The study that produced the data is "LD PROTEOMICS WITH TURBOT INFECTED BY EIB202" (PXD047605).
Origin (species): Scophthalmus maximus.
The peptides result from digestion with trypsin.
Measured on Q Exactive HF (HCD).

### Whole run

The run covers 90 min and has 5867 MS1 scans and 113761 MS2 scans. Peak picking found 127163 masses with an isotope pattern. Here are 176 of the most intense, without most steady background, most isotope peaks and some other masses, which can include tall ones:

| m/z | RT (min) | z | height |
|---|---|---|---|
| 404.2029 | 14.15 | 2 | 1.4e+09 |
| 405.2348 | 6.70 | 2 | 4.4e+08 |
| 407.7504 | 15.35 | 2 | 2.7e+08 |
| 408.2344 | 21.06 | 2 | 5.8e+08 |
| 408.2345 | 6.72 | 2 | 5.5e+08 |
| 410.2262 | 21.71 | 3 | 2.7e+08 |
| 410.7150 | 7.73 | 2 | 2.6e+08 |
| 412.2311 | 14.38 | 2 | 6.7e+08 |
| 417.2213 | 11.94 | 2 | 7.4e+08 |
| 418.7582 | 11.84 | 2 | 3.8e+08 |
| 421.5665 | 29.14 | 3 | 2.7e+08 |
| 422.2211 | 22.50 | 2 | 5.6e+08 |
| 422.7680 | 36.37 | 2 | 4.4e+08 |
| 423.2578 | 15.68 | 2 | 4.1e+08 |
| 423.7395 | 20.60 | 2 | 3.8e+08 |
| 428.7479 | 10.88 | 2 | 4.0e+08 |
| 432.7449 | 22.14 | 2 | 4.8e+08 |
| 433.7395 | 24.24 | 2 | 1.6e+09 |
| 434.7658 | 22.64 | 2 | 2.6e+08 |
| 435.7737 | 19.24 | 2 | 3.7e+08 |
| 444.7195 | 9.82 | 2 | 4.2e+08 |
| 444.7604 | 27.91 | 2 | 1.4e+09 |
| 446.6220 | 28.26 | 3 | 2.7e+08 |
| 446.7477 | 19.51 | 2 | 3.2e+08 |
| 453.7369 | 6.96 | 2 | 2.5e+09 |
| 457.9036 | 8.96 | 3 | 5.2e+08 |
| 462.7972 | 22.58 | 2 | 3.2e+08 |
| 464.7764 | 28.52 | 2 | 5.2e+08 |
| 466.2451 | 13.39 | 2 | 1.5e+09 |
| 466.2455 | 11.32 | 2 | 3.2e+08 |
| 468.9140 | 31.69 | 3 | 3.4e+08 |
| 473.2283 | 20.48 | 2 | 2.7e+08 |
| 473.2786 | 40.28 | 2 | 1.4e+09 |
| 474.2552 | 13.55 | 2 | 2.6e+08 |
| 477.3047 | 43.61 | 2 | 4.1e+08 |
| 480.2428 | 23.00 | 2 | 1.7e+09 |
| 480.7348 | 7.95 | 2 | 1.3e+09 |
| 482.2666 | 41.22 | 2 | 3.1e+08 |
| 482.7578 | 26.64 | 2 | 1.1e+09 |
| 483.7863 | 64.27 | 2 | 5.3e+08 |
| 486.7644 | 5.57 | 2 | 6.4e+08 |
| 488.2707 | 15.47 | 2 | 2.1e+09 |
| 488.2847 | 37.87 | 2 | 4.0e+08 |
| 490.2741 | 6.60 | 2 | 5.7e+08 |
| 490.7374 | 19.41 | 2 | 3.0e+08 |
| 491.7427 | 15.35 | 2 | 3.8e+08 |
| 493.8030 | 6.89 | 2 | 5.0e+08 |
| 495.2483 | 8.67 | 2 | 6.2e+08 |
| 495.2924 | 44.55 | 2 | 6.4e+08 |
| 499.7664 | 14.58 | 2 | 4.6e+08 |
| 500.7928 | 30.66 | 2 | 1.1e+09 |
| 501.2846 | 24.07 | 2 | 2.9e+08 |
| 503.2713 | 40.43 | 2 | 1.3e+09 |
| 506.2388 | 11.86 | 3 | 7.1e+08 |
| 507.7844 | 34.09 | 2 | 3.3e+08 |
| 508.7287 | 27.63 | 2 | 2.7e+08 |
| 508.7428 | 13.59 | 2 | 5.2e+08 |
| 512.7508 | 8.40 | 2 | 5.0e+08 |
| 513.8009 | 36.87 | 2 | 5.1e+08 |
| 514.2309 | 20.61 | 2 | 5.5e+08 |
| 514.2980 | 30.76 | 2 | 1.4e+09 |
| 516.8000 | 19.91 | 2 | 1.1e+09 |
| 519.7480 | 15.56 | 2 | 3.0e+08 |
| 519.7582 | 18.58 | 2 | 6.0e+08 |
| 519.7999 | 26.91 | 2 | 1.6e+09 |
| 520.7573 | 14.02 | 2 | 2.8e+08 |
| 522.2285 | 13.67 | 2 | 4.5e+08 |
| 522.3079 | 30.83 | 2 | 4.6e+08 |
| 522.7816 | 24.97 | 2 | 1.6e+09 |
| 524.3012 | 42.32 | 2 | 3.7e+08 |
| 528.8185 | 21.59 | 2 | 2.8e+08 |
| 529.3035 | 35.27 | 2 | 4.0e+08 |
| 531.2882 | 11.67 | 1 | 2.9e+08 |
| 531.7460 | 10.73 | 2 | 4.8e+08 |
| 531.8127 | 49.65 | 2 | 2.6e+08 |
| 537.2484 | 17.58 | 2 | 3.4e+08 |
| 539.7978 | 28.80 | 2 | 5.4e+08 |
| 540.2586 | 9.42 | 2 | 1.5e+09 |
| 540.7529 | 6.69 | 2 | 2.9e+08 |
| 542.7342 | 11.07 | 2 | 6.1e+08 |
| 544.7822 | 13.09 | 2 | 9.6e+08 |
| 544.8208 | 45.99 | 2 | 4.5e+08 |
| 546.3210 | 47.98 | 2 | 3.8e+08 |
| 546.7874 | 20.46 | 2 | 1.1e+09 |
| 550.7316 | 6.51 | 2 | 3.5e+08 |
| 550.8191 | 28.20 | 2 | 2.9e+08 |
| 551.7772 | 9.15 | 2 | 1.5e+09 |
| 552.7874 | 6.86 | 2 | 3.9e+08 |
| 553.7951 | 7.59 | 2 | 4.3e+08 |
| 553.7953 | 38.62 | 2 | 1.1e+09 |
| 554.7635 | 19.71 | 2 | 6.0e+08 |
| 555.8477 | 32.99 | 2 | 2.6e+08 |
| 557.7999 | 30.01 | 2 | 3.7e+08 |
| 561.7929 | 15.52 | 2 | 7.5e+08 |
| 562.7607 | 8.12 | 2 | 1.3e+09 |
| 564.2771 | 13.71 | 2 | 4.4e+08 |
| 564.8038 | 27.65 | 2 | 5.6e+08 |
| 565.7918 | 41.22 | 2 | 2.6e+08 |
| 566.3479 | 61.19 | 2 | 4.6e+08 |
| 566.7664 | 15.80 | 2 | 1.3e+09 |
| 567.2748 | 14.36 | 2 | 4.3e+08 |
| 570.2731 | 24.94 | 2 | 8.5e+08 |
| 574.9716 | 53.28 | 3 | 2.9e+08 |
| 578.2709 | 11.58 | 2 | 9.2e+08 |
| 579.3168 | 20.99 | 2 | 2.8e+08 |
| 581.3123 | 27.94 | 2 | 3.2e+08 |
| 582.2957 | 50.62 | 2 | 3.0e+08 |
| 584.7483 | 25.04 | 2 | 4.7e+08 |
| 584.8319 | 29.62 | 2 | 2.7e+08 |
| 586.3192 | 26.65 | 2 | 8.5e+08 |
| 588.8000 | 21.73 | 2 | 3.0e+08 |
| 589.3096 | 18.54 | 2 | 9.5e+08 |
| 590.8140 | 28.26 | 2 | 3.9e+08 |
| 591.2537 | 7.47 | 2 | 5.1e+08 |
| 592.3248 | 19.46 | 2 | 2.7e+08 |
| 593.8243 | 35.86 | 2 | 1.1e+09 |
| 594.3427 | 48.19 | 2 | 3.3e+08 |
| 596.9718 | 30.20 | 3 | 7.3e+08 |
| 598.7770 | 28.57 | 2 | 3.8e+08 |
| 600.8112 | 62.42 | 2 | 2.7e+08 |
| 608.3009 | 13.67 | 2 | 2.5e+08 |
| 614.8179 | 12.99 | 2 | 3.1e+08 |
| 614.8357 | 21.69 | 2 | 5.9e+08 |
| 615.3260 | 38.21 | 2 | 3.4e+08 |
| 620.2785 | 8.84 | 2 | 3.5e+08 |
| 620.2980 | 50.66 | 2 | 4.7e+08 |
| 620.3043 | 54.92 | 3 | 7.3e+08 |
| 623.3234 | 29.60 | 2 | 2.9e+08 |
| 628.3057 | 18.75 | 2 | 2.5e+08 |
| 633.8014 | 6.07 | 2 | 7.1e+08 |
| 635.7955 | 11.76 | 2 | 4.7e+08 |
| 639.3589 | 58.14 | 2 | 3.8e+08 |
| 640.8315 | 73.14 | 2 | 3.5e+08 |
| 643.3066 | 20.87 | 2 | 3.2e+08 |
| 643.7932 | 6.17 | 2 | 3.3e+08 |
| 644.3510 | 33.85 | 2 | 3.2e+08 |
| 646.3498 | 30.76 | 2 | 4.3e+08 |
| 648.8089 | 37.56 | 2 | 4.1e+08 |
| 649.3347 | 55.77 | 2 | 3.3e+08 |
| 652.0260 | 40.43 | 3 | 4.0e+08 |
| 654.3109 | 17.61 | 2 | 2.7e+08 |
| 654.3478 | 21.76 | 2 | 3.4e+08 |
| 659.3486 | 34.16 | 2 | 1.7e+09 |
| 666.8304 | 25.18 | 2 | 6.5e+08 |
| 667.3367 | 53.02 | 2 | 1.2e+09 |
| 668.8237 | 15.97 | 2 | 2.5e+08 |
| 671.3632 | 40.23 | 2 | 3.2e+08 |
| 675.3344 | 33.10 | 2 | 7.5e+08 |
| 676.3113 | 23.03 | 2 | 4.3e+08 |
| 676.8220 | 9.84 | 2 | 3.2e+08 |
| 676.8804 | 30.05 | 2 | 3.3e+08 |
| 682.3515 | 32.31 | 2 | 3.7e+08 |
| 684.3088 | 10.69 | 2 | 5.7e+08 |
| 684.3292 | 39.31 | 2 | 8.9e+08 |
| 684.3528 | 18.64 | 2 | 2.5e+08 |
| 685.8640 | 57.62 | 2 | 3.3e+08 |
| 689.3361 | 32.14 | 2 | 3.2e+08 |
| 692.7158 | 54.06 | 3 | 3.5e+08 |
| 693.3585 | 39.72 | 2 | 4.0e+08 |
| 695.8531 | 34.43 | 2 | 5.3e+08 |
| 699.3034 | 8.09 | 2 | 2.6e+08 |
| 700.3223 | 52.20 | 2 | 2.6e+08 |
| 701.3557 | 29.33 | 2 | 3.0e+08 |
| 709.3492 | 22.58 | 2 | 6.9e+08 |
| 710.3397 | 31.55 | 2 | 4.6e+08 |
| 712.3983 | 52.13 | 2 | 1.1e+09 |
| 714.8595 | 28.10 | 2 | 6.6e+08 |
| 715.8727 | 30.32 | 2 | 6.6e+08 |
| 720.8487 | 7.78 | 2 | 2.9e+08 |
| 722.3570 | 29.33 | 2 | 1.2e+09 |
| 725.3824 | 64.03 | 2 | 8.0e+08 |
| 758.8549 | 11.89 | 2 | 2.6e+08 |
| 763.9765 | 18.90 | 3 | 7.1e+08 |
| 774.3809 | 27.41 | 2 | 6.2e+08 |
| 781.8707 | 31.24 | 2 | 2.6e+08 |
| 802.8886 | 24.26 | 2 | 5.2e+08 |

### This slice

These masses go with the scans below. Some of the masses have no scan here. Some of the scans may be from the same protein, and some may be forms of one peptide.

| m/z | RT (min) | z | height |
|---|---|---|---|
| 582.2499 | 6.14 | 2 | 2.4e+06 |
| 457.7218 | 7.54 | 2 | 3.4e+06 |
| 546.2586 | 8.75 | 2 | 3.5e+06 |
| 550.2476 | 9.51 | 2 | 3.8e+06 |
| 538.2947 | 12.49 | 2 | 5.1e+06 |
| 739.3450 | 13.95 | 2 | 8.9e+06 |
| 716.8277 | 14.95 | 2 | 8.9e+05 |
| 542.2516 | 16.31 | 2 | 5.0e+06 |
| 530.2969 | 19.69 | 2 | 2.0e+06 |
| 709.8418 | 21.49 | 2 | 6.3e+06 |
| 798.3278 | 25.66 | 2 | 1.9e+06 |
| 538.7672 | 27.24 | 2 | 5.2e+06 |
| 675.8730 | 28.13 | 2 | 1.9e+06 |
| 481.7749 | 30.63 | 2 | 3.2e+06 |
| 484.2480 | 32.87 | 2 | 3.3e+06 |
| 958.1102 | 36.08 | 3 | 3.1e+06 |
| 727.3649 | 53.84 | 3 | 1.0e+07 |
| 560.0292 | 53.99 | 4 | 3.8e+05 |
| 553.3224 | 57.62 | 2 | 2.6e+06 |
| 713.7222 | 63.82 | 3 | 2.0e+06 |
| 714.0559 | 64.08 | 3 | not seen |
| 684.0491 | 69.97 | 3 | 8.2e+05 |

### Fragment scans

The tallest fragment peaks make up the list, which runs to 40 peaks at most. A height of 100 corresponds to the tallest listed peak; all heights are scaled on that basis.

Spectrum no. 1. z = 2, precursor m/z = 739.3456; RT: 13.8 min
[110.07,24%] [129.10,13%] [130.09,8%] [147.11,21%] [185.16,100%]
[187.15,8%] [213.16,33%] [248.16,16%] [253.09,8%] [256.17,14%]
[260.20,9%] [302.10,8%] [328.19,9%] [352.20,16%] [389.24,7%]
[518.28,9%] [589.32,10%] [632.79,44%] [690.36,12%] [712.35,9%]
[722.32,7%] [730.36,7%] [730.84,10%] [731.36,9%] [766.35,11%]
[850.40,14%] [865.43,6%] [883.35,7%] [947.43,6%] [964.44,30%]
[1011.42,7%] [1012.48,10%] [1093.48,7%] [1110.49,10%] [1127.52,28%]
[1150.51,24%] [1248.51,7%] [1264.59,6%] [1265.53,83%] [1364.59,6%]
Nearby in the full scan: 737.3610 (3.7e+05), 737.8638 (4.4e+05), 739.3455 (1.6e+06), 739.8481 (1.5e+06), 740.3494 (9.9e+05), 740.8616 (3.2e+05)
Peaks accounted for: [(147.11, "y1+ +K"), (260.20, "y2+ +I"), (389.24, "y3+ +E"), (518.28, "y4+ +E"), (589.32, "y5+ +A"), (690.36, "y6+ +T"), (850.40, "y7+ +C(+57.02)"), (964.44, "y8+ +N"), (1093.48, "y9+ +E"), (1150.51, "y10+ +G"), (1265.53, "y11+ +D"), (1364.59, "y12+ +V"), (213.16, "b2+ +LV"), (328.19, "b3+ +D"), (129.10, "y1-H2O+"), (130.09, "y1-NH3+"), (1248.51, "y11-NH3+"), (185.16, "a2+"), (302.10, "internal DGE")]
First choice: LVDGENC(+57.02)TAEEIK - very high, 99%

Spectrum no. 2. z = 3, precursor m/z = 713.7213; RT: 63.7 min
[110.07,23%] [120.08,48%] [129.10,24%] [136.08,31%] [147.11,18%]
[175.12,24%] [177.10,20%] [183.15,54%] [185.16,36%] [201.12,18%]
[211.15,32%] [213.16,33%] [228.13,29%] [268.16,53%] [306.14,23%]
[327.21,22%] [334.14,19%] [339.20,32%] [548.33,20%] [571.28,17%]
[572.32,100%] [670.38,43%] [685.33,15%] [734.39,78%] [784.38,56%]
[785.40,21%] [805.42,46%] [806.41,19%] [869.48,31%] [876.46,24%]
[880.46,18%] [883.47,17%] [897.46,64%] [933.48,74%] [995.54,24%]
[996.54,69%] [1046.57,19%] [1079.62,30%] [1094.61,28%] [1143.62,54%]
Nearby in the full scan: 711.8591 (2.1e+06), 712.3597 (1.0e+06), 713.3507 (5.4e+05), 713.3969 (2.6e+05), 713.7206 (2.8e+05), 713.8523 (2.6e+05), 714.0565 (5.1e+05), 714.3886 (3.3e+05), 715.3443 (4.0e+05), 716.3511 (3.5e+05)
Peaks accounted for: [(175.12, "y1+ +R"), (548.33, "y4+ +IM(+15.99)I"), (734.39, "y6+ +GE"), (805.42, "y7+ +A"), (876.46, "y8+ +A"), (933.48, "y9+ +G"), (1046.57, "y10+ +L"), (1143.62, "y11+ +P"), (572.32, "y11++"), (213.16, "b2+ +IV"), (327.21, "b3+ +N"), (784.38, "b8+"), (897.46, "b9+ +L"), (996.54, "b10+ +V"), (1079.62, "y11-CH4SO+"), (185.16, "a2+"), (869.48, "a9+"), (183.15, "internal PL-CO"), (211.15, "internal PL"), (268.16, "internal PLG"), (339.20, "internal PLGA")]
First choice: IVNPSSGELVPLGAAGEIM(+15.99)IR - very high, 99%

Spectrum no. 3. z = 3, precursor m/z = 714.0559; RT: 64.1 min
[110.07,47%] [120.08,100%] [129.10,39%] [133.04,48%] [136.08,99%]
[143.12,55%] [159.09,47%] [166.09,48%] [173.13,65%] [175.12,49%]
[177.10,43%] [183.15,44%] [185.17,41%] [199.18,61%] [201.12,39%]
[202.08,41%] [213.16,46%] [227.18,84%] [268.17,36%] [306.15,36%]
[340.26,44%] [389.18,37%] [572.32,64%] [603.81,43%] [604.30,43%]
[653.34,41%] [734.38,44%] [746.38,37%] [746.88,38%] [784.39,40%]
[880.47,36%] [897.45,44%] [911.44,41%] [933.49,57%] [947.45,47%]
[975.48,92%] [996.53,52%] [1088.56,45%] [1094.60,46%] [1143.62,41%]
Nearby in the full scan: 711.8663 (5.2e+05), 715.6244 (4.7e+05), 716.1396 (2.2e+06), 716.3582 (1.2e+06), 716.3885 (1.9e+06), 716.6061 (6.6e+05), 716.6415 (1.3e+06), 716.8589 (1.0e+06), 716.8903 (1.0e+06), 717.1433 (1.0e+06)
Peaks accounted for: [(175.12, "y1+ +R"), (734.38, "y6+"), (933.49, "y9+ +GAA"), (1143.62, "y11+ +PL"), (572.32, "y11++"), (213.16, "b2+ +IV"), (784.39, "b8+"), (897.45, "b9+ +L"), (996.53, "b10+ +V"), (185.17, "a2+"), (268.17, "internal PLG")]
First choice: IVNPSSGELVPLGAAGEIM(+15.99)IR via the M+1 peak - high, 90%

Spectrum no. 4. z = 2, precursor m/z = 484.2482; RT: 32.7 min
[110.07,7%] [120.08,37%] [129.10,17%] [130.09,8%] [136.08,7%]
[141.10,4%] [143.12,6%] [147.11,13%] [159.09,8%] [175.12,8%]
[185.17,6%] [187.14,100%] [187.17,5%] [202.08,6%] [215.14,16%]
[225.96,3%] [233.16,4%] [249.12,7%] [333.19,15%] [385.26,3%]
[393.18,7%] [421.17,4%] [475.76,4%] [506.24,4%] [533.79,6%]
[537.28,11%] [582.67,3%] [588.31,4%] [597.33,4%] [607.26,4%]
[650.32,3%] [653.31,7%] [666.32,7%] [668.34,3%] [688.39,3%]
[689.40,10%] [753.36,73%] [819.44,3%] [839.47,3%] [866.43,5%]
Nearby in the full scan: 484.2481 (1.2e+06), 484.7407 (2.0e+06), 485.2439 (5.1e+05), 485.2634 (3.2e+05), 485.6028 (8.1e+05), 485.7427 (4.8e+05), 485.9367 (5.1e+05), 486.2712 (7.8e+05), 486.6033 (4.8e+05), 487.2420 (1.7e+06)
Peaks accounted for: [(147.11, "y1+ +K"), (333.19, "y2+ +W"), (537.28, "y4+ +GF"), (666.32, "y5+ +E"), (753.36, "y6+ +S"), (866.43, "y7+ +L"), (215.14, "b2+ +TL"), (129.10, "y1-H2O+"), (130.09, "y1-NH3+"), (187.14, "a2+"), (421.17, "internal SEGF"), (120.08, "imm(F)"), (159.09, "imm(W)")]
First choice: TLSEGFWK - very high, 99%

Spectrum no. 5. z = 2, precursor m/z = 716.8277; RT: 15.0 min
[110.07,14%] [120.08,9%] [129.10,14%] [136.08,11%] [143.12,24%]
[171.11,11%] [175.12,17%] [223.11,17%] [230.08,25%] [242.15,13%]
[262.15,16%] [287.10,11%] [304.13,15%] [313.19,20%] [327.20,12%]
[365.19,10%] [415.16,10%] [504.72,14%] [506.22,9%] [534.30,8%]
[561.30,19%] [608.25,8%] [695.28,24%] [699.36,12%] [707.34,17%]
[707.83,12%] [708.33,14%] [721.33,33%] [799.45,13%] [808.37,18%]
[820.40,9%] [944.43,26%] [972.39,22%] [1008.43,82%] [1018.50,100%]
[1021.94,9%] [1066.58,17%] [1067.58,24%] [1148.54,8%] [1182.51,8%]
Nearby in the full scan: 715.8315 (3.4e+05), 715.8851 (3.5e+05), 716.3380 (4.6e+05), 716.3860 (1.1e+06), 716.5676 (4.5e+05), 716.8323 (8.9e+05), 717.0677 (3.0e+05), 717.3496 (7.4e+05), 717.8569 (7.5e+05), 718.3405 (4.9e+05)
Peaks accounted for: [(175.12, "y1+ +R"), (608.25, "y5+"), (695.28, "y6+ +S"), (808.37, "y7+ +L"), (1018.50, "y9+ +PL"), (230.08, "b2+ +NN(+0.98)"), (287.10, "b3+ +G"), (415.16, "b4+ +Q"), (707.83, "prec-H2O++"), (708.33, "prec-H2O++ isotope")]
First choice: NN(+0.98)GQPLLSGSEC(+57.02)R - moderate, 80% / N(+0.98)NGQPLLSGSEC(+57.02)R - very low, 20%

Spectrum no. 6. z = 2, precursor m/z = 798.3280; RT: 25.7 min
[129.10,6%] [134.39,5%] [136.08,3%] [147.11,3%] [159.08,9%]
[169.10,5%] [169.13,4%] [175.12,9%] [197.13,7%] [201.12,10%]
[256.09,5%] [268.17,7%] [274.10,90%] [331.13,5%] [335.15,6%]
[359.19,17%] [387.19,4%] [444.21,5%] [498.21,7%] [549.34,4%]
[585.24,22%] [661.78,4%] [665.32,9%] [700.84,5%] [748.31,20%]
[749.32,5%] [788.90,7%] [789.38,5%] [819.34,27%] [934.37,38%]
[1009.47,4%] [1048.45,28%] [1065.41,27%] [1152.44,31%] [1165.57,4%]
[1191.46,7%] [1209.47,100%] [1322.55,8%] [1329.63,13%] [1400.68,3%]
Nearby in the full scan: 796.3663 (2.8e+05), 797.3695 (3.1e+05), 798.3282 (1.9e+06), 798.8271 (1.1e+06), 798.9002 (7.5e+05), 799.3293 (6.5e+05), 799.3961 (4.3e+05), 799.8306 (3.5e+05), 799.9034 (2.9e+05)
Peaks accounted for: [(175.12, "y1+ +R"), (335.15, "y2+ +C(+57.02)"), (498.21, "y3+ +Y"), (585.24, "y4+ +S"), (748.31, "y5+ +Y"), (819.34, "y6+ +A"), (934.37, "y7+ +D"), (1065.41, "y8+ +M"), (1152.44, "y9+ +S"), (1209.47, "y10+ +G"), (1322.55, "y11+ +I"), (661.78, "y11++"), (159.08, "b2+ +TG"), (274.10, "b3+ +D"), (387.19, "b4+ +I"), (444.21, "b5+ +G"), (1191.46, "y10-H2O+"), (256.09, "b3-H2O+"), (359.19, "a4+"), (136.08, "imm(Y)")]
First choice: TGDIGSMDAYSYC(+57.02)R - very high, 99%

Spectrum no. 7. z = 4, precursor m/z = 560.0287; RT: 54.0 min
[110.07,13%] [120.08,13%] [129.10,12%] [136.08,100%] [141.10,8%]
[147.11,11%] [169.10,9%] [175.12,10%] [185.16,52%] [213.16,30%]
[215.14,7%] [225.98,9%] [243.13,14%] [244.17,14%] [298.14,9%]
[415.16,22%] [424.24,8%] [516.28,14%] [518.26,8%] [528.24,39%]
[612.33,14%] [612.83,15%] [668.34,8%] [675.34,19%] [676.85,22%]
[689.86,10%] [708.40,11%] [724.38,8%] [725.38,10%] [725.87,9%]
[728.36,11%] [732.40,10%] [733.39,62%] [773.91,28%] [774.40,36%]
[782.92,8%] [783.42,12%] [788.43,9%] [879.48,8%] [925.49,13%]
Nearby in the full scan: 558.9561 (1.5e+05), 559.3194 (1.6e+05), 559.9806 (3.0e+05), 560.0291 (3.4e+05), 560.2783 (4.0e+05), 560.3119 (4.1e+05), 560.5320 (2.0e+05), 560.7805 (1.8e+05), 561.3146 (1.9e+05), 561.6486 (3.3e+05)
Peaks accounted for: [(147.11, "y1+ +K"), (244.17, "y2+ +P"), (732.40, "y6+"), (879.48, "y7+ +F"), (689.86, "y11++"), (725.38, "y12++ +A"), (773.91, "y13++ +P"), (516.28, "y13+++"), (415.16, "b4+"), (528.24, "b5+ +I"), (129.10, "y1-H2O+"), (141.10, "internal PA-CO"), (169.10, "internal PA"), (215.14, "internal EI-CO"), (243.13, "internal EI"), (298.14, "internal PAE"), (518.26, "internal IEQF"), (110.07, "imm(H)"), (120.08, "imm(F)"), (136.08, "imm(Y)")]
First choice: (+57.02)-GGENIYPAEIEQFLHTHPK - moderate, 70% / another sequence or form - very low, 30%

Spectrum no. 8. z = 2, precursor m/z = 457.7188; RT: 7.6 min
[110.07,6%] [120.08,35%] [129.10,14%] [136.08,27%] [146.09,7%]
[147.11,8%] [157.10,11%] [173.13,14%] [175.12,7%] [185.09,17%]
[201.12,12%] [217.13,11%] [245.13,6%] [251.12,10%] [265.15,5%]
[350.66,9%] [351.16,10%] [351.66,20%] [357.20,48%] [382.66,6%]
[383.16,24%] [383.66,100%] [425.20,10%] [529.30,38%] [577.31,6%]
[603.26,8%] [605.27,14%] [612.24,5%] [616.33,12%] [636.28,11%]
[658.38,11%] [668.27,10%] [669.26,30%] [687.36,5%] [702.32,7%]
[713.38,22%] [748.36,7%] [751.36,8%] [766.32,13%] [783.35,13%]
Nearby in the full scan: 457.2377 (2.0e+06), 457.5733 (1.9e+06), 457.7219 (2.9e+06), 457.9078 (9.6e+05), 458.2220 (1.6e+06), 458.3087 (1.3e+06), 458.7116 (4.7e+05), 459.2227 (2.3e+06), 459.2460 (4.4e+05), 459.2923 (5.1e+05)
Peaks accounted for: -
First choice: none found

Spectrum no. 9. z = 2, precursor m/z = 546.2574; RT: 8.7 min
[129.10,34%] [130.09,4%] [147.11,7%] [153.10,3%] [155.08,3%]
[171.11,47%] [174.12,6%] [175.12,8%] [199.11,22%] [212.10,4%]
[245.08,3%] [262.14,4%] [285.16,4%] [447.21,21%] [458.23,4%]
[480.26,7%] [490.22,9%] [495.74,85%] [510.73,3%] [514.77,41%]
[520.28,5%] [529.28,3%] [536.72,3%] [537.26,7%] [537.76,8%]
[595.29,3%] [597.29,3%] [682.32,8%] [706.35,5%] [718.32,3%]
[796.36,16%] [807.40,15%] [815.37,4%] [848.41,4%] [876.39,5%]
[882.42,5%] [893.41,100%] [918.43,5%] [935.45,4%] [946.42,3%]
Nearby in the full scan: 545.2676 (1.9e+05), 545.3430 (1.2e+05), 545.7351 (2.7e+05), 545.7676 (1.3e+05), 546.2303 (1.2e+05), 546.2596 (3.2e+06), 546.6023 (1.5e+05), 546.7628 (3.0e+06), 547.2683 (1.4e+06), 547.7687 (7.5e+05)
Peaks accounted for: [(175.12, "y1+ +R"), (480.26, "y4+ +FTG"), (595.29, "y5+ +D"), (682.32, "y6+ +S"), (796.36, "y7+ +N"), (893.41, "y8+ +P"), (447.21, "y8++"), (495.74, "y9++ +P"), (199.11, "b2+ +TP"), (876.39, "y8-NH3+"), (171.11, "a2+"), (537.26, "prec-H2O++"), (212.10, "internal PN"), (537.76, "prec-H2O++ isotope")]
First choice: TPPNSDFTGR - very high, 99%

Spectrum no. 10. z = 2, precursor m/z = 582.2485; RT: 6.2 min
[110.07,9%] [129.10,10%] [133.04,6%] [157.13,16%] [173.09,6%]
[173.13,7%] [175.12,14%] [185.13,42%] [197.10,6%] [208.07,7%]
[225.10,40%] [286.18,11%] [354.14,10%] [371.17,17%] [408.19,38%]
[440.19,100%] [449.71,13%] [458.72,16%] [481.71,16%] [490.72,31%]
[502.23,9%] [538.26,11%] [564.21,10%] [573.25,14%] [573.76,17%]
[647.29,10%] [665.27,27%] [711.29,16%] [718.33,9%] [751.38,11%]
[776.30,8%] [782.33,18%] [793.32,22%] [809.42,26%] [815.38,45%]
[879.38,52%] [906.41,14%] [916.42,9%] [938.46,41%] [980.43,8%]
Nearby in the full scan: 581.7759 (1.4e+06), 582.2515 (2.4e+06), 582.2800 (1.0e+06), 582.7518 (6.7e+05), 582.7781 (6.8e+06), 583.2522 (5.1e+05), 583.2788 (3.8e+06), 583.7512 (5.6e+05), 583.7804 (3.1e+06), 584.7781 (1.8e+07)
Peaks accounted for: [(175.12, "y1+ +R"), (564.21, "y5+"), (665.27, "y6+ +T"), (793.32, "y7+ +Q"), (906.41, "y8+ +L"), (502.23, "y9++ +P"), (371.17, "b3+ +C(+57.02)PL"), (776.30, "y7-NH3+"), (133.04, "a1+"), (573.25, "prec-H2O++")]
First choice: C(+57.02)PLQTGC(+57.02)GDR - very high, 99%
Apparently also in the isolation window: LATPAQM(+15.99)NM(+15.99)R (2+, m/z 582.78): b2+ 185.13, b3+ 286.18, y5+ 711.29, y6+ 782.33, y7+ 879.38, y8+ 980.43

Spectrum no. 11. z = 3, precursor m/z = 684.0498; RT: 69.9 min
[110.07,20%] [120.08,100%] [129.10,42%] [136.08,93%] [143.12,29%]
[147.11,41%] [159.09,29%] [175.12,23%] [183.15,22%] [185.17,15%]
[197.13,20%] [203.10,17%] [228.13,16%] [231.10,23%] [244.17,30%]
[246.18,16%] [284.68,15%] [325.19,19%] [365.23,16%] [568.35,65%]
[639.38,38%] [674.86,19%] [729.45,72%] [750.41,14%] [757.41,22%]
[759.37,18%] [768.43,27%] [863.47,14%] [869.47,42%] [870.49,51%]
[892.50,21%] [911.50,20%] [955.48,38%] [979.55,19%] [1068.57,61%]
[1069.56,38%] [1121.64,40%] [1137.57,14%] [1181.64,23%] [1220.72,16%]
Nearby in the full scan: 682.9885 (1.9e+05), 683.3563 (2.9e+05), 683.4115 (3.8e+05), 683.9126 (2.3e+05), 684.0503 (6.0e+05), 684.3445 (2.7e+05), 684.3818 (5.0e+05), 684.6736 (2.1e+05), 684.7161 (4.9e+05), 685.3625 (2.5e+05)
Peaks accounted for: [(147.11, "y1+ +K"), (729.45, "y7+"), (365.23, "y7++"), (979.55, "y9+ +SY"), (870.49, "b7+"), (129.10, "y1-H2O+"), (183.15, "a2+"), (110.07, "imm(H)"), (120.08, "imm(F)"), (136.08, "imm(Y)")]
First choice: IPHYVLFVTSYPLTITGK via the M+1 peak - moderate, 70% / another sequence or form - very low, 30%

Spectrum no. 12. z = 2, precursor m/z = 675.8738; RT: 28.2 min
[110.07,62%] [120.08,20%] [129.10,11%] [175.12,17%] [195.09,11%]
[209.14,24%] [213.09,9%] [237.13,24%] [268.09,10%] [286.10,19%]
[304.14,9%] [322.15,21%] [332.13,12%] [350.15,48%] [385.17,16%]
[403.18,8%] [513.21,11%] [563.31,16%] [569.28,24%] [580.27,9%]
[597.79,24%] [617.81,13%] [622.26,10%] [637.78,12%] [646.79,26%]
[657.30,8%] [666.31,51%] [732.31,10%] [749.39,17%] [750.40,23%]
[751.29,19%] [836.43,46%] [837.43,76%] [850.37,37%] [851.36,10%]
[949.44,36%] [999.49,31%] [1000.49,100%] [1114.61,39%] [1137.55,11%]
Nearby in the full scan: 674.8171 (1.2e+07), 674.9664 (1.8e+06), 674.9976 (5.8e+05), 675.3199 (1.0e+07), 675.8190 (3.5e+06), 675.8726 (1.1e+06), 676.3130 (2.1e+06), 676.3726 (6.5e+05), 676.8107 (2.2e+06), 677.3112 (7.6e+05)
Peaks accounted for: [(175.12, "y1+ +R"), (1114.61, "y10+"), (237.13, "b2+ +HV"), (209.14, "a2+"), (110.07, "imm(H)")]
First choice: HVISDLAITEPR - low, 60% / another sequence or form - low, 40%
Apparently also in the isolation window: DTSVVVEMDNSR (2+, m/z 676.31): b4+ 403.18, y5+ 622.26, y7+ 850.37, y8+ 949.44

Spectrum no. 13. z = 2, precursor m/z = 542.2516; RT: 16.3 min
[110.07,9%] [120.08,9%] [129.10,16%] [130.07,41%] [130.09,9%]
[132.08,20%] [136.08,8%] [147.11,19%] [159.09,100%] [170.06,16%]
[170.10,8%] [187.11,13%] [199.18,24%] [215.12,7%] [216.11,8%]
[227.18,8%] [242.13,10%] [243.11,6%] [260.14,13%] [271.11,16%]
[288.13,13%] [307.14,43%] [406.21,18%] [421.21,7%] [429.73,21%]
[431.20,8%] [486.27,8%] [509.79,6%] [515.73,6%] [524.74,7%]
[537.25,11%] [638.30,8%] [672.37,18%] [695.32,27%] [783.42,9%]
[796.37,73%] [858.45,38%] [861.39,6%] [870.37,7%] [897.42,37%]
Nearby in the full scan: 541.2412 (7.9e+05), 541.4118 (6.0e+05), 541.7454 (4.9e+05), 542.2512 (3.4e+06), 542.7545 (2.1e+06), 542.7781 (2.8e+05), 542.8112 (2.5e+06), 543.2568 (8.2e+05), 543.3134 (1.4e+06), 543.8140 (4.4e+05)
Peaks accounted for: [(147.11, "y1+ +K"), (307.14, "y2+ +C(+57.02)"), (406.21, "y3+ +V"), (537.25, "y4+ +M"), (638.30, "y5+ +T"), (695.32, "y6+ +G"), (796.37, "y7+ +T"), (897.42, "y8+ +T"), (288.13, "b2+ +WT"), (129.10, "y1-H2O+"), (130.09, "y1-NH3+"), (260.14, "a2+"), (159.09, "imm(W)")]
First choice: WTTGTMVC(+57.02)K - very high, 99%

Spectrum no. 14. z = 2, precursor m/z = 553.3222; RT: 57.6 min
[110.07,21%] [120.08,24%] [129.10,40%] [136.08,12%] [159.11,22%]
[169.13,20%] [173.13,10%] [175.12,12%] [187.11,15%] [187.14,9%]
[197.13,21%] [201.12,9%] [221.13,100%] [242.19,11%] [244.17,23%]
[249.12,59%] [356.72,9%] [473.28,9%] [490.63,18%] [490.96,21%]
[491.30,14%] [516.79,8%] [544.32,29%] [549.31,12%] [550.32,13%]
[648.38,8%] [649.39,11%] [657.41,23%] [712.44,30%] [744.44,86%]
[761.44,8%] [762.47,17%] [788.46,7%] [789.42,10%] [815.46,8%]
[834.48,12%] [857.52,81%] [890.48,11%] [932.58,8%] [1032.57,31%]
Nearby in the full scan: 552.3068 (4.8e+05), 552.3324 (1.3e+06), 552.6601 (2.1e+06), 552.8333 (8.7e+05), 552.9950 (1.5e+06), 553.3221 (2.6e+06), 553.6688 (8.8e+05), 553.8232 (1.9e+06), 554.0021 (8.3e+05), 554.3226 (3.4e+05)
Peaks accounted for: [(175.12, "y1+ +R"), (473.28, "y4+ +NLA"), (544.32, "y5+ +A"), (657.41, "y6+ +L"), (744.44, "y7+ +S"), (857.52, "y8+ +L"), (249.12, "b2+ +TF"), (221.13, "a2+"), (173.13, "internal LS-CO"), (201.12, "internal LS"), (120.08, "imm(F)")]
First choice: TFLSLANLAR - very high, 99%

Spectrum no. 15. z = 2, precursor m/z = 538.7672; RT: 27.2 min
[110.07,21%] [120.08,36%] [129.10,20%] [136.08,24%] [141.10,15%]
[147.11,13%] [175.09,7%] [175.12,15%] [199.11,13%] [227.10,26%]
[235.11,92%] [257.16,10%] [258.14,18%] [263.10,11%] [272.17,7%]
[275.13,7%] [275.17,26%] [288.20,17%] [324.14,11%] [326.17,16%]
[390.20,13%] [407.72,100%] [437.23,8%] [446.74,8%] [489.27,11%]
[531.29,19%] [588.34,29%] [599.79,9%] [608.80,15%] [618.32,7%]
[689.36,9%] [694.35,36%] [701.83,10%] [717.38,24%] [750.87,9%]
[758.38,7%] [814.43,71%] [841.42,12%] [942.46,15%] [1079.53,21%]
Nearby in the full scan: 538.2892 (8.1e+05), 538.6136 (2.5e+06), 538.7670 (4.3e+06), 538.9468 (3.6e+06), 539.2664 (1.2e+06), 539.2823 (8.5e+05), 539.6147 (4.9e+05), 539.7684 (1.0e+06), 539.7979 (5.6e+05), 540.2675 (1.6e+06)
Peaks accounted for: [(147.11, "y1+ +K"), (275.17, "y2+ +Q"), (390.20, "y3+ +D"), (489.27, "y4+ +V"), (588.34, "y5+ +V"), (717.38, "y6+ +E"), (814.43, "y7+ +P"), (407.72, "y7++"), (263.10, "b2+ +DF"), (129.10, "y1-H2O+"), (257.16, "y2-H2O+"), (258.14, "y2-NH3+"), (235.11, "a2+"), (199.11, "internal PE-CO"), (227.10, "internal PE"), (326.17, "internal PEV"), (120.08, "imm(F)")]
First choice: DFPEVVDQK - very high, 99%

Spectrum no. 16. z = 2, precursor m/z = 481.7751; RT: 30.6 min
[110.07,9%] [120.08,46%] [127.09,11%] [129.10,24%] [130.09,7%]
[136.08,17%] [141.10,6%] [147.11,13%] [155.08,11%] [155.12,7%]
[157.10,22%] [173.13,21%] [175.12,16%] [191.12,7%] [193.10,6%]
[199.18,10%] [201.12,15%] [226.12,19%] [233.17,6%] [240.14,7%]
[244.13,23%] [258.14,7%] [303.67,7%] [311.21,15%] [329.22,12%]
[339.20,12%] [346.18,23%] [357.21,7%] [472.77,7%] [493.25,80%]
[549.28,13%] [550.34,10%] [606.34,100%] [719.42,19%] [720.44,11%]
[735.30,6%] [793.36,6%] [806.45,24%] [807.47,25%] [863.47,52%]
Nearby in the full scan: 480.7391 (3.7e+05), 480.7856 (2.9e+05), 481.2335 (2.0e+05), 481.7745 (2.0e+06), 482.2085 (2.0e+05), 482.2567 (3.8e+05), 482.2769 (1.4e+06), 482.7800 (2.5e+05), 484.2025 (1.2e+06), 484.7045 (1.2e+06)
Peaks accounted for: [(175.12, "y1+ +R"), (346.18, "y3+ +GN"), (493.25, "y4+ +F"), (606.34, "y5+ +I"), (303.67, "y5++"), (719.42, "y6+ +I"), (806.45, "y7+ +S"), (863.47, "y8+ +G"), (157.10, "b2+ +VG"), (244.13, "b3+ +S"), (357.21, "b4+ +I"), (226.12, "b3-H2O+"), (339.20, "b4-H2O+"), (129.10, "a2+"), (329.22, "a4+"), (472.77, "prec-H2O++"), (173.13, "internal SI-CO"), (201.12, "internal SI"), (240.14, "internal GSI-H2O"), (258.14, "internal GSI"), (120.08, "imm(F)")]
First choice: VGSIIFGNR - very high, 99%

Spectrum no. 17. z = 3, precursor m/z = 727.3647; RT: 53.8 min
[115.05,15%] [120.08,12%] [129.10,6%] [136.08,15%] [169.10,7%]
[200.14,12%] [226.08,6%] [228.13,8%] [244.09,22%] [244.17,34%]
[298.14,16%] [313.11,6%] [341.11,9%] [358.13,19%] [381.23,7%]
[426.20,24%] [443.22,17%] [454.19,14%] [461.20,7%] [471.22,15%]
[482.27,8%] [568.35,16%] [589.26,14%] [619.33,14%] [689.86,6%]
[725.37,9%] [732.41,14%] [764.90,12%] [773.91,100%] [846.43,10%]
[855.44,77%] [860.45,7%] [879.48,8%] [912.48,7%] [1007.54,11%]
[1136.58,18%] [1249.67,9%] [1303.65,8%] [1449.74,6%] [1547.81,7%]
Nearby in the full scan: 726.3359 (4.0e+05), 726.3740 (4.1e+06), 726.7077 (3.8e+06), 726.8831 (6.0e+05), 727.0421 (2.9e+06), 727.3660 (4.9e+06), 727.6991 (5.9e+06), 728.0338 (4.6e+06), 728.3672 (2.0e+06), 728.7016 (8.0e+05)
Peaks accounted for: [(244.17, "y2+ +PK"), (381.23, "y3+ +H"), (482.27, "y4+ +T"), (619.33, "y5+ +H"), (732.41, "y6+ +L"), (879.48, "y7+ +F"), (1007.54, "y8+ +Q"), (1136.58, "y9+ +E"), (1249.67, "y10+ +I"), (689.86, "y11++ +E"), (1449.74, "y12+ +A"), (725.37, "y12++"), (773.91, "y13++ +P"), (855.44, "y14++ +Y"), (115.05, "b2+ +GG"), (244.09, "b3+ +E"), (358.13, "b4+ +N"), (471.22, "b5+ +I"), (129.10, "y1-H2O+"), (764.90, "y13-H2O++"), (846.43, "y14-H2O++"), (226.08, "b3-H2O+"), (341.11, "b4-NH3+"), (454.19, "b5-NH3+"), (443.22, "a5+"), (169.10, "internal PA"), (200.14, "internal NI-CO"), (228.13, "internal NI"), (298.14, "internal PAE"), (461.20, "internal YPAE"), (120.08, "imm(F)"), (136.08, "imm(Y)")]
First choice: GGENIYPAEIEQFLHTHPK - very high, 99%

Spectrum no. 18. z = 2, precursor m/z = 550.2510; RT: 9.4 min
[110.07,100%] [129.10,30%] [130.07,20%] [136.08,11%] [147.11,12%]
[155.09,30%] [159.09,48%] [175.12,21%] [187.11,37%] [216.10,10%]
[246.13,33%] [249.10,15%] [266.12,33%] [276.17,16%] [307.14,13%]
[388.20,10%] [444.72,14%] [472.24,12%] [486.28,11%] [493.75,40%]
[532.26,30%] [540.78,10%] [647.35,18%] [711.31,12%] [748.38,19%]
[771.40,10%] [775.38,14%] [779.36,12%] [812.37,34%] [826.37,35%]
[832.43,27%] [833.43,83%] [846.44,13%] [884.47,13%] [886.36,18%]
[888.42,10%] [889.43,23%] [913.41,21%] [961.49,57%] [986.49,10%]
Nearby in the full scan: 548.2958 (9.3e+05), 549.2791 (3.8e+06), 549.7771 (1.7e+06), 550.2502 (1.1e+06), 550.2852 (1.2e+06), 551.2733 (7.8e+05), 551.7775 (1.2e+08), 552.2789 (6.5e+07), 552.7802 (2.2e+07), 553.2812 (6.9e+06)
Relative to scan 13, the neutral mass is about 16.00 Da heavier. Shared peaks include scan 13's y1+ and y2+. Shifted by that mass: that scan's y6+ to 711.31, y7+ to 812.37, y8+ to 913.41.
Peaks accounted for: [(147.11, "y1+ +K"), (307.14, "y2+ +C(+57.02)"), (711.31, "y6+"), (812.37, "y7+ +T"), (913.41, "y8+ +T"), (129.10, "y1-H2O+"), (159.09, "imm(W)")]
First choice: WTTGTM(+15.99)VC(+57.02)K - high, 90%

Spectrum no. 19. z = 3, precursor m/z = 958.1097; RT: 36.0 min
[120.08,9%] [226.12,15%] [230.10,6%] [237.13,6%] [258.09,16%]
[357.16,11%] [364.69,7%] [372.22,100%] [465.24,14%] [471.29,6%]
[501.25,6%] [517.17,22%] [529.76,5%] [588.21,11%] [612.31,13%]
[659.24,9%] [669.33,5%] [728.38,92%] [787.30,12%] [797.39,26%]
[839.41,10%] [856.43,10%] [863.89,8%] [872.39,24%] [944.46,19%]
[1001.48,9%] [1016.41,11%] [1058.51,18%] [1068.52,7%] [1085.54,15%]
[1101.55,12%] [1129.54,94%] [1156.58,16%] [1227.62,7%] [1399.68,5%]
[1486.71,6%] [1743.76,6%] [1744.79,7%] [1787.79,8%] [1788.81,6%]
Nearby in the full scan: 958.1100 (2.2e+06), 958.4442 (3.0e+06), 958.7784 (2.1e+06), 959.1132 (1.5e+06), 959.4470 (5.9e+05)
Peaks accounted for: [(372.22, "y3+ +PQK"), (471.29, "y4+ +V"), (728.38, "y6+ +PC(+57.02)"), (364.69, "y6++"), (856.43, "y7+ +Q"), (1085.54, "y9+ +QT"), (1156.58, "y10+ +A"), (1227.62, "y11+ +A"), (1399.68, "y13+ +GD"), (1486.71, "y14+ +S"), (1743.76, "y16+ +PC(+57.02)"), (872.39, "y16++"), (237.13, "b2+ +HV"), (465.24, "b4+ +EV"), (612.31, "b5+ +F"), (669.33, "b6+ +G"), (797.39, "b7+ +Q"), (944.46, "b8+ +F"), (1001.48, "b9+ +G"), (501.25, "b9++"), (1058.51, "b10+ +G"), (529.76, "b10++"), (1129.54, "b11+ +A"), (1787.79, "b18+"), (839.41, "y7-NH3+"), (1068.52, "y9-NH3+"), (863.89, "y16-NH3++"), (1101.55, "a11+"), (226.12, "internal QP"), (230.10, "internal PC(+57.02)-CO"), (258.09, "internal PC(+57.02)"), (357.16, "internal PC(+57.02)V"), (517.17, "internal PC(+57.02)SGD"), (588.21, "internal PC(+57.02)SGDA"), (120.08, "imm(F)")]
First choice: HVEVFGQFGGAPC(+57.02)SGDAAQTQPC(+57.02)VPQK - very high, 99%

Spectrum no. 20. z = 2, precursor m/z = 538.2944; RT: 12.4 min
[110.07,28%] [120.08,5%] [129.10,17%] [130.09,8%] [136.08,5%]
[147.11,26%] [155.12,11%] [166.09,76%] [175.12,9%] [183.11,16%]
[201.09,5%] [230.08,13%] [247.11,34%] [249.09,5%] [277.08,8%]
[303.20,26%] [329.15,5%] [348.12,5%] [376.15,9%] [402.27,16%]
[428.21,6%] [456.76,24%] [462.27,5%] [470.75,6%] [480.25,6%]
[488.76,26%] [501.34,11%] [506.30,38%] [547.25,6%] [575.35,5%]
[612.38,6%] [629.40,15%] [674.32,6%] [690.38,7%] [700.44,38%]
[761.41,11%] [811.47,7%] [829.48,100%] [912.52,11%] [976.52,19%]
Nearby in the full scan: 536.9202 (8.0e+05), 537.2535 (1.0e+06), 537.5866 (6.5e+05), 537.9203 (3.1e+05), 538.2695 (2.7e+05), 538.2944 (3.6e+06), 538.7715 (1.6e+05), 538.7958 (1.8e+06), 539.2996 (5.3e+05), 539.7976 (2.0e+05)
Peaks accounted for: [(147.11, "y1+ +K"), (303.20, "y3+ +GV"), (402.27, "y4+ +V"), (501.34, "y5+ +V"), (629.40, "y6+ +Q"), (700.44, "y7+ +A"), (829.48, "y8+ +E"), (976.52, "y9+ +M(+15.99)"), (488.76, "y9++"), (247.11, "b2+ +VM(+15.99)"), (376.15, "b3+ +E"), (674.32, "b6+ +AQV"), (129.10, "y1-H2O+"), (130.09, "y1-NH3+"), (612.38, "y6-NH3+"), (811.47, "y8-H2O+"), (912.52, "y9-CH4SO+"), (456.76, "y9-CH4SO++"), (480.25, "y9-NH3++"), (183.11, "b2-CH4SO+"), (506.30, "prec-CH4SO++"), (201.09, "internal EA"), (249.09, "internal M(+15.99)E-CO"), (277.08, "internal M(+15.99)E"), (329.15, "internal EAQ"), (348.12, "internal M(+15.99)EA"), (428.21, "internal EAQV")]
First choice: VM(+15.99)EAQVVGVK - very high, 99%

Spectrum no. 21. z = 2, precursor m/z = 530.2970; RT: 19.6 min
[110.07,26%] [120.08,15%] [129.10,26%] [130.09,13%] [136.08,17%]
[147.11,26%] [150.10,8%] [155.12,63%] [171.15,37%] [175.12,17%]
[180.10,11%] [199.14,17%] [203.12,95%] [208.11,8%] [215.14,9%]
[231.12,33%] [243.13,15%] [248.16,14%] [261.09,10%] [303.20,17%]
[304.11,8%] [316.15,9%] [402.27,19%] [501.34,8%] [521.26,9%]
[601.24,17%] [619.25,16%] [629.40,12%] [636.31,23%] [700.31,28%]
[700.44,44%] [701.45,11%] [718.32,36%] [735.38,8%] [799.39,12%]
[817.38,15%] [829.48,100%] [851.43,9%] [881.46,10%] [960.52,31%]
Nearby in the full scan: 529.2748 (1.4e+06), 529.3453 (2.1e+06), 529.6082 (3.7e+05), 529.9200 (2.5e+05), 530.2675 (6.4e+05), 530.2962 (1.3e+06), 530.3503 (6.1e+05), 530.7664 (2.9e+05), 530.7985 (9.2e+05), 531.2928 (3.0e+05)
Relative to scan 20, the neutral mass is about 15.99 Da lighter. Recurring here: that scan's y1+, y3+, y4+, y5+, y6+, y7+ and y8+. Shifted by that mass: scan 20's b2+ to 231.12, y9+ to 960.52.
Peaks accounted for: [(147.11, "y1+ +K"), (303.20, "y3+ +GV"), (402.27, "y4+ +V"), (501.34, "y5+ +V"), (629.40, "y6+ +Q"), (700.44, "y7+ +A"), (829.48, "y8+ +E"), (960.52, "y9+ +M"), (231.12, "b2+ +VM"), (129.10, "y1-H2O+"), (130.09, "y1-NH3+"), (203.12, "a2+"), (171.15, "internal VV-CO"), (199.14, "internal VV"), (261.09, "internal ME")]
First choice: VMEAQVVGVK - very high, 99%

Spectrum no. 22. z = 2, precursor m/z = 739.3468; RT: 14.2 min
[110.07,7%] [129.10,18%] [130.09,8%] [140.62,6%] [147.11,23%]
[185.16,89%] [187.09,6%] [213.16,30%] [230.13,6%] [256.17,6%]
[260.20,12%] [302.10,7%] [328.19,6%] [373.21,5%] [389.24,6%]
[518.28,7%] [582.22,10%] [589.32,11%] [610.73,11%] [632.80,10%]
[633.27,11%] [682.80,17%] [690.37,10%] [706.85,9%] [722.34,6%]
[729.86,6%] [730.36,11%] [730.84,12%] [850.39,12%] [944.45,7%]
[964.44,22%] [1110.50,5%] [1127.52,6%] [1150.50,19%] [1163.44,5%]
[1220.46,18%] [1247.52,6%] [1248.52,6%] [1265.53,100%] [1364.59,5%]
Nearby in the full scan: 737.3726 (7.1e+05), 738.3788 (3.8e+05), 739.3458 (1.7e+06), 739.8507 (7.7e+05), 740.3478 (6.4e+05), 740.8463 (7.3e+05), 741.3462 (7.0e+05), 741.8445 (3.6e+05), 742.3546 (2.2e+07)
Same precursor as scan 1 and at about the same time. Shared peaks include scan 1's y4+, y5+, y6+, y7+, y8+, y10+, y11+ and y12+.
Peaks accounted for: [(147.11, "y1+ +K"), (260.20, "y2+ +I"), (389.24, "y3+ +E"), (518.28, "y4+ +E"), (589.32, "y5+ +A"), (690.37, "y6+ +T"), (850.39, "y7+ +C(+57.02)"), (964.44, "y8+ +N"), (1150.50, "y10+ +GE"), (1265.53, "y11+ +D"), (633.27, "y11++"), (1364.59, "y12+ +V"), (682.80, "y12++"), (213.16, "b2+ +LV"), (328.19, "b3+ +D"), (129.10, "y1-H2O+"), (130.09, "y1-NH3+"), (1247.52, "y11-H2O+"), (185.16, "a2+"), (302.10, "internal DGE"), (1248.52, "y11-H2O+ isotope")]
First choice: LVDGENC(+57.02)TAEEIK - very high, 99%

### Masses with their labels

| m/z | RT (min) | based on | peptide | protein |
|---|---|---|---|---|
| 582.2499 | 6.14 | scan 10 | C(+57.02)PLQTGC(+57.02)GDR | Complement component C7 (A0A2U9CEJ2) |
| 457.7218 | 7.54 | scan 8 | unknown | - |
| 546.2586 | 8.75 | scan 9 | TPPNSDFTGR | Complement component C7 (A0A2U9CEJ2) |
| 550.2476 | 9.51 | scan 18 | WTTGTM(+15.99)VC(+57.02)K | Complement component C7 (A0A2U9CEJ2) |
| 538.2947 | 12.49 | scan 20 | VM(+15.99)EAQVVGVK | Medium-chain acyl-CoA ligase ACSF2, mitochondrial (A0A2U9CNF9) |
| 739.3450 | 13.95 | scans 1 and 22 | LVDGENC(+57.02)TAEEIK | Medium-chain acyl-CoA ligase ACSF2, mitochondrial (A0A2U9CNF9) |
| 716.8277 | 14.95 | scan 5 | NN(+0.98)GQPLLSGSEC(+57.02)R (site uncertain) | Complement component C7 (A0A2U9CEJ2) |
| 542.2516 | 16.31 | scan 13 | WTTGTMVC(+57.02)K | Complement component C7 (A0A2U9CEJ2) |
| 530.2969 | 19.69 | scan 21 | VMEAQVVGVK | Medium-chain acyl-CoA ligase ACSF2, mitochondrial (A0A2U9CNF9) |
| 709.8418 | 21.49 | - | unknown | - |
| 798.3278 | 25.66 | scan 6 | TGDIGSMDAYSYC(+57.02)R | Medium-chain acyl-CoA ligase ACSF2, mitochondrial (A0A2U9CNF9) |
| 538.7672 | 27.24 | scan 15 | DFPEVVDQK | Complement component C7 (A0A2U9CEJ2) |
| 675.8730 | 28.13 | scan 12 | HVISDLAITEPR (uncertain) | mrpl20, if the peptide is right |
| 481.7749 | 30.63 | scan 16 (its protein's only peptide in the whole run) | VGSIIFGNR | PROSC (rests on one peptide) |
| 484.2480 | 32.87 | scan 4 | TLSEGFWK | Complement component C7 (A0A2U9CEJ2) |
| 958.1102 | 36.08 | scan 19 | HVEVFGQFGGAPC(+57.02)SGDAAQTQPC(+57.02)VPQK | Complement component C7 (A0A2U9CEJ2) |
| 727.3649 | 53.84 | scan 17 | GGENIYPAEIEQFLHTHPK | Medium-chain acyl-CoA ligase ACSF2, mitochondrial (A0A2U9CNF9) |
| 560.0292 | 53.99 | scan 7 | (+57.02)-GGENIYPAEIEQFLHTHPK (uncertain) | Medium-chain acyl-CoA ligase ACSF2, mitochondrial (A0A2U9CNF9), if the peptide is right |
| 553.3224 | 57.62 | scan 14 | TFLSLANLAR | mrpl20 |
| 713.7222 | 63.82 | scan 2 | IVNPSSGELVPLGAAGEIM(+15.99)IR | Medium-chain acyl-CoA ligase ACSF2, mitochondrial (A0A2U9CNF9) |
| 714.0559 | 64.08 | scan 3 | IVNPSSGELVPLGAAGEIM(+15.99)IR via the M+1 peak | Medium-chain acyl-CoA ligase ACSF2, mitochondrial (A0A2U9CNF9) |
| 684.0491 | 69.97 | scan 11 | IPHYVLFVTSYPLTITGK via the M+1 peak (uncertain) | Medium-chain acyl-CoA ligase ACSF2, mitochondrial (A0A2U9CNF9), if the peptide is right |

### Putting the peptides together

- Scans 1, 2, 3, 6, 17, 20, 21 and 22: 5 peptides of Medium-chain acyl-CoA ligase ACSF2, mitochondrial (SMAX5B_020521, A0A2U9CNF9). These scans cover residues 1098-1118, 1145-1158, 1170-1198 and 1212-1224 of its 1273 residues. Scans 7 and 11 may belong here too.
- Scans 4, 5, 9, 10, 13, 15, 18 and 19: 7 peptides of Complement component C7 (SMAX5B_003011, A0A2U9CEJ2). These scans cover residues 126-152, 154-163, 207-216, 331-338, 473-481, 523-535 and 680-688 of its 905 residues.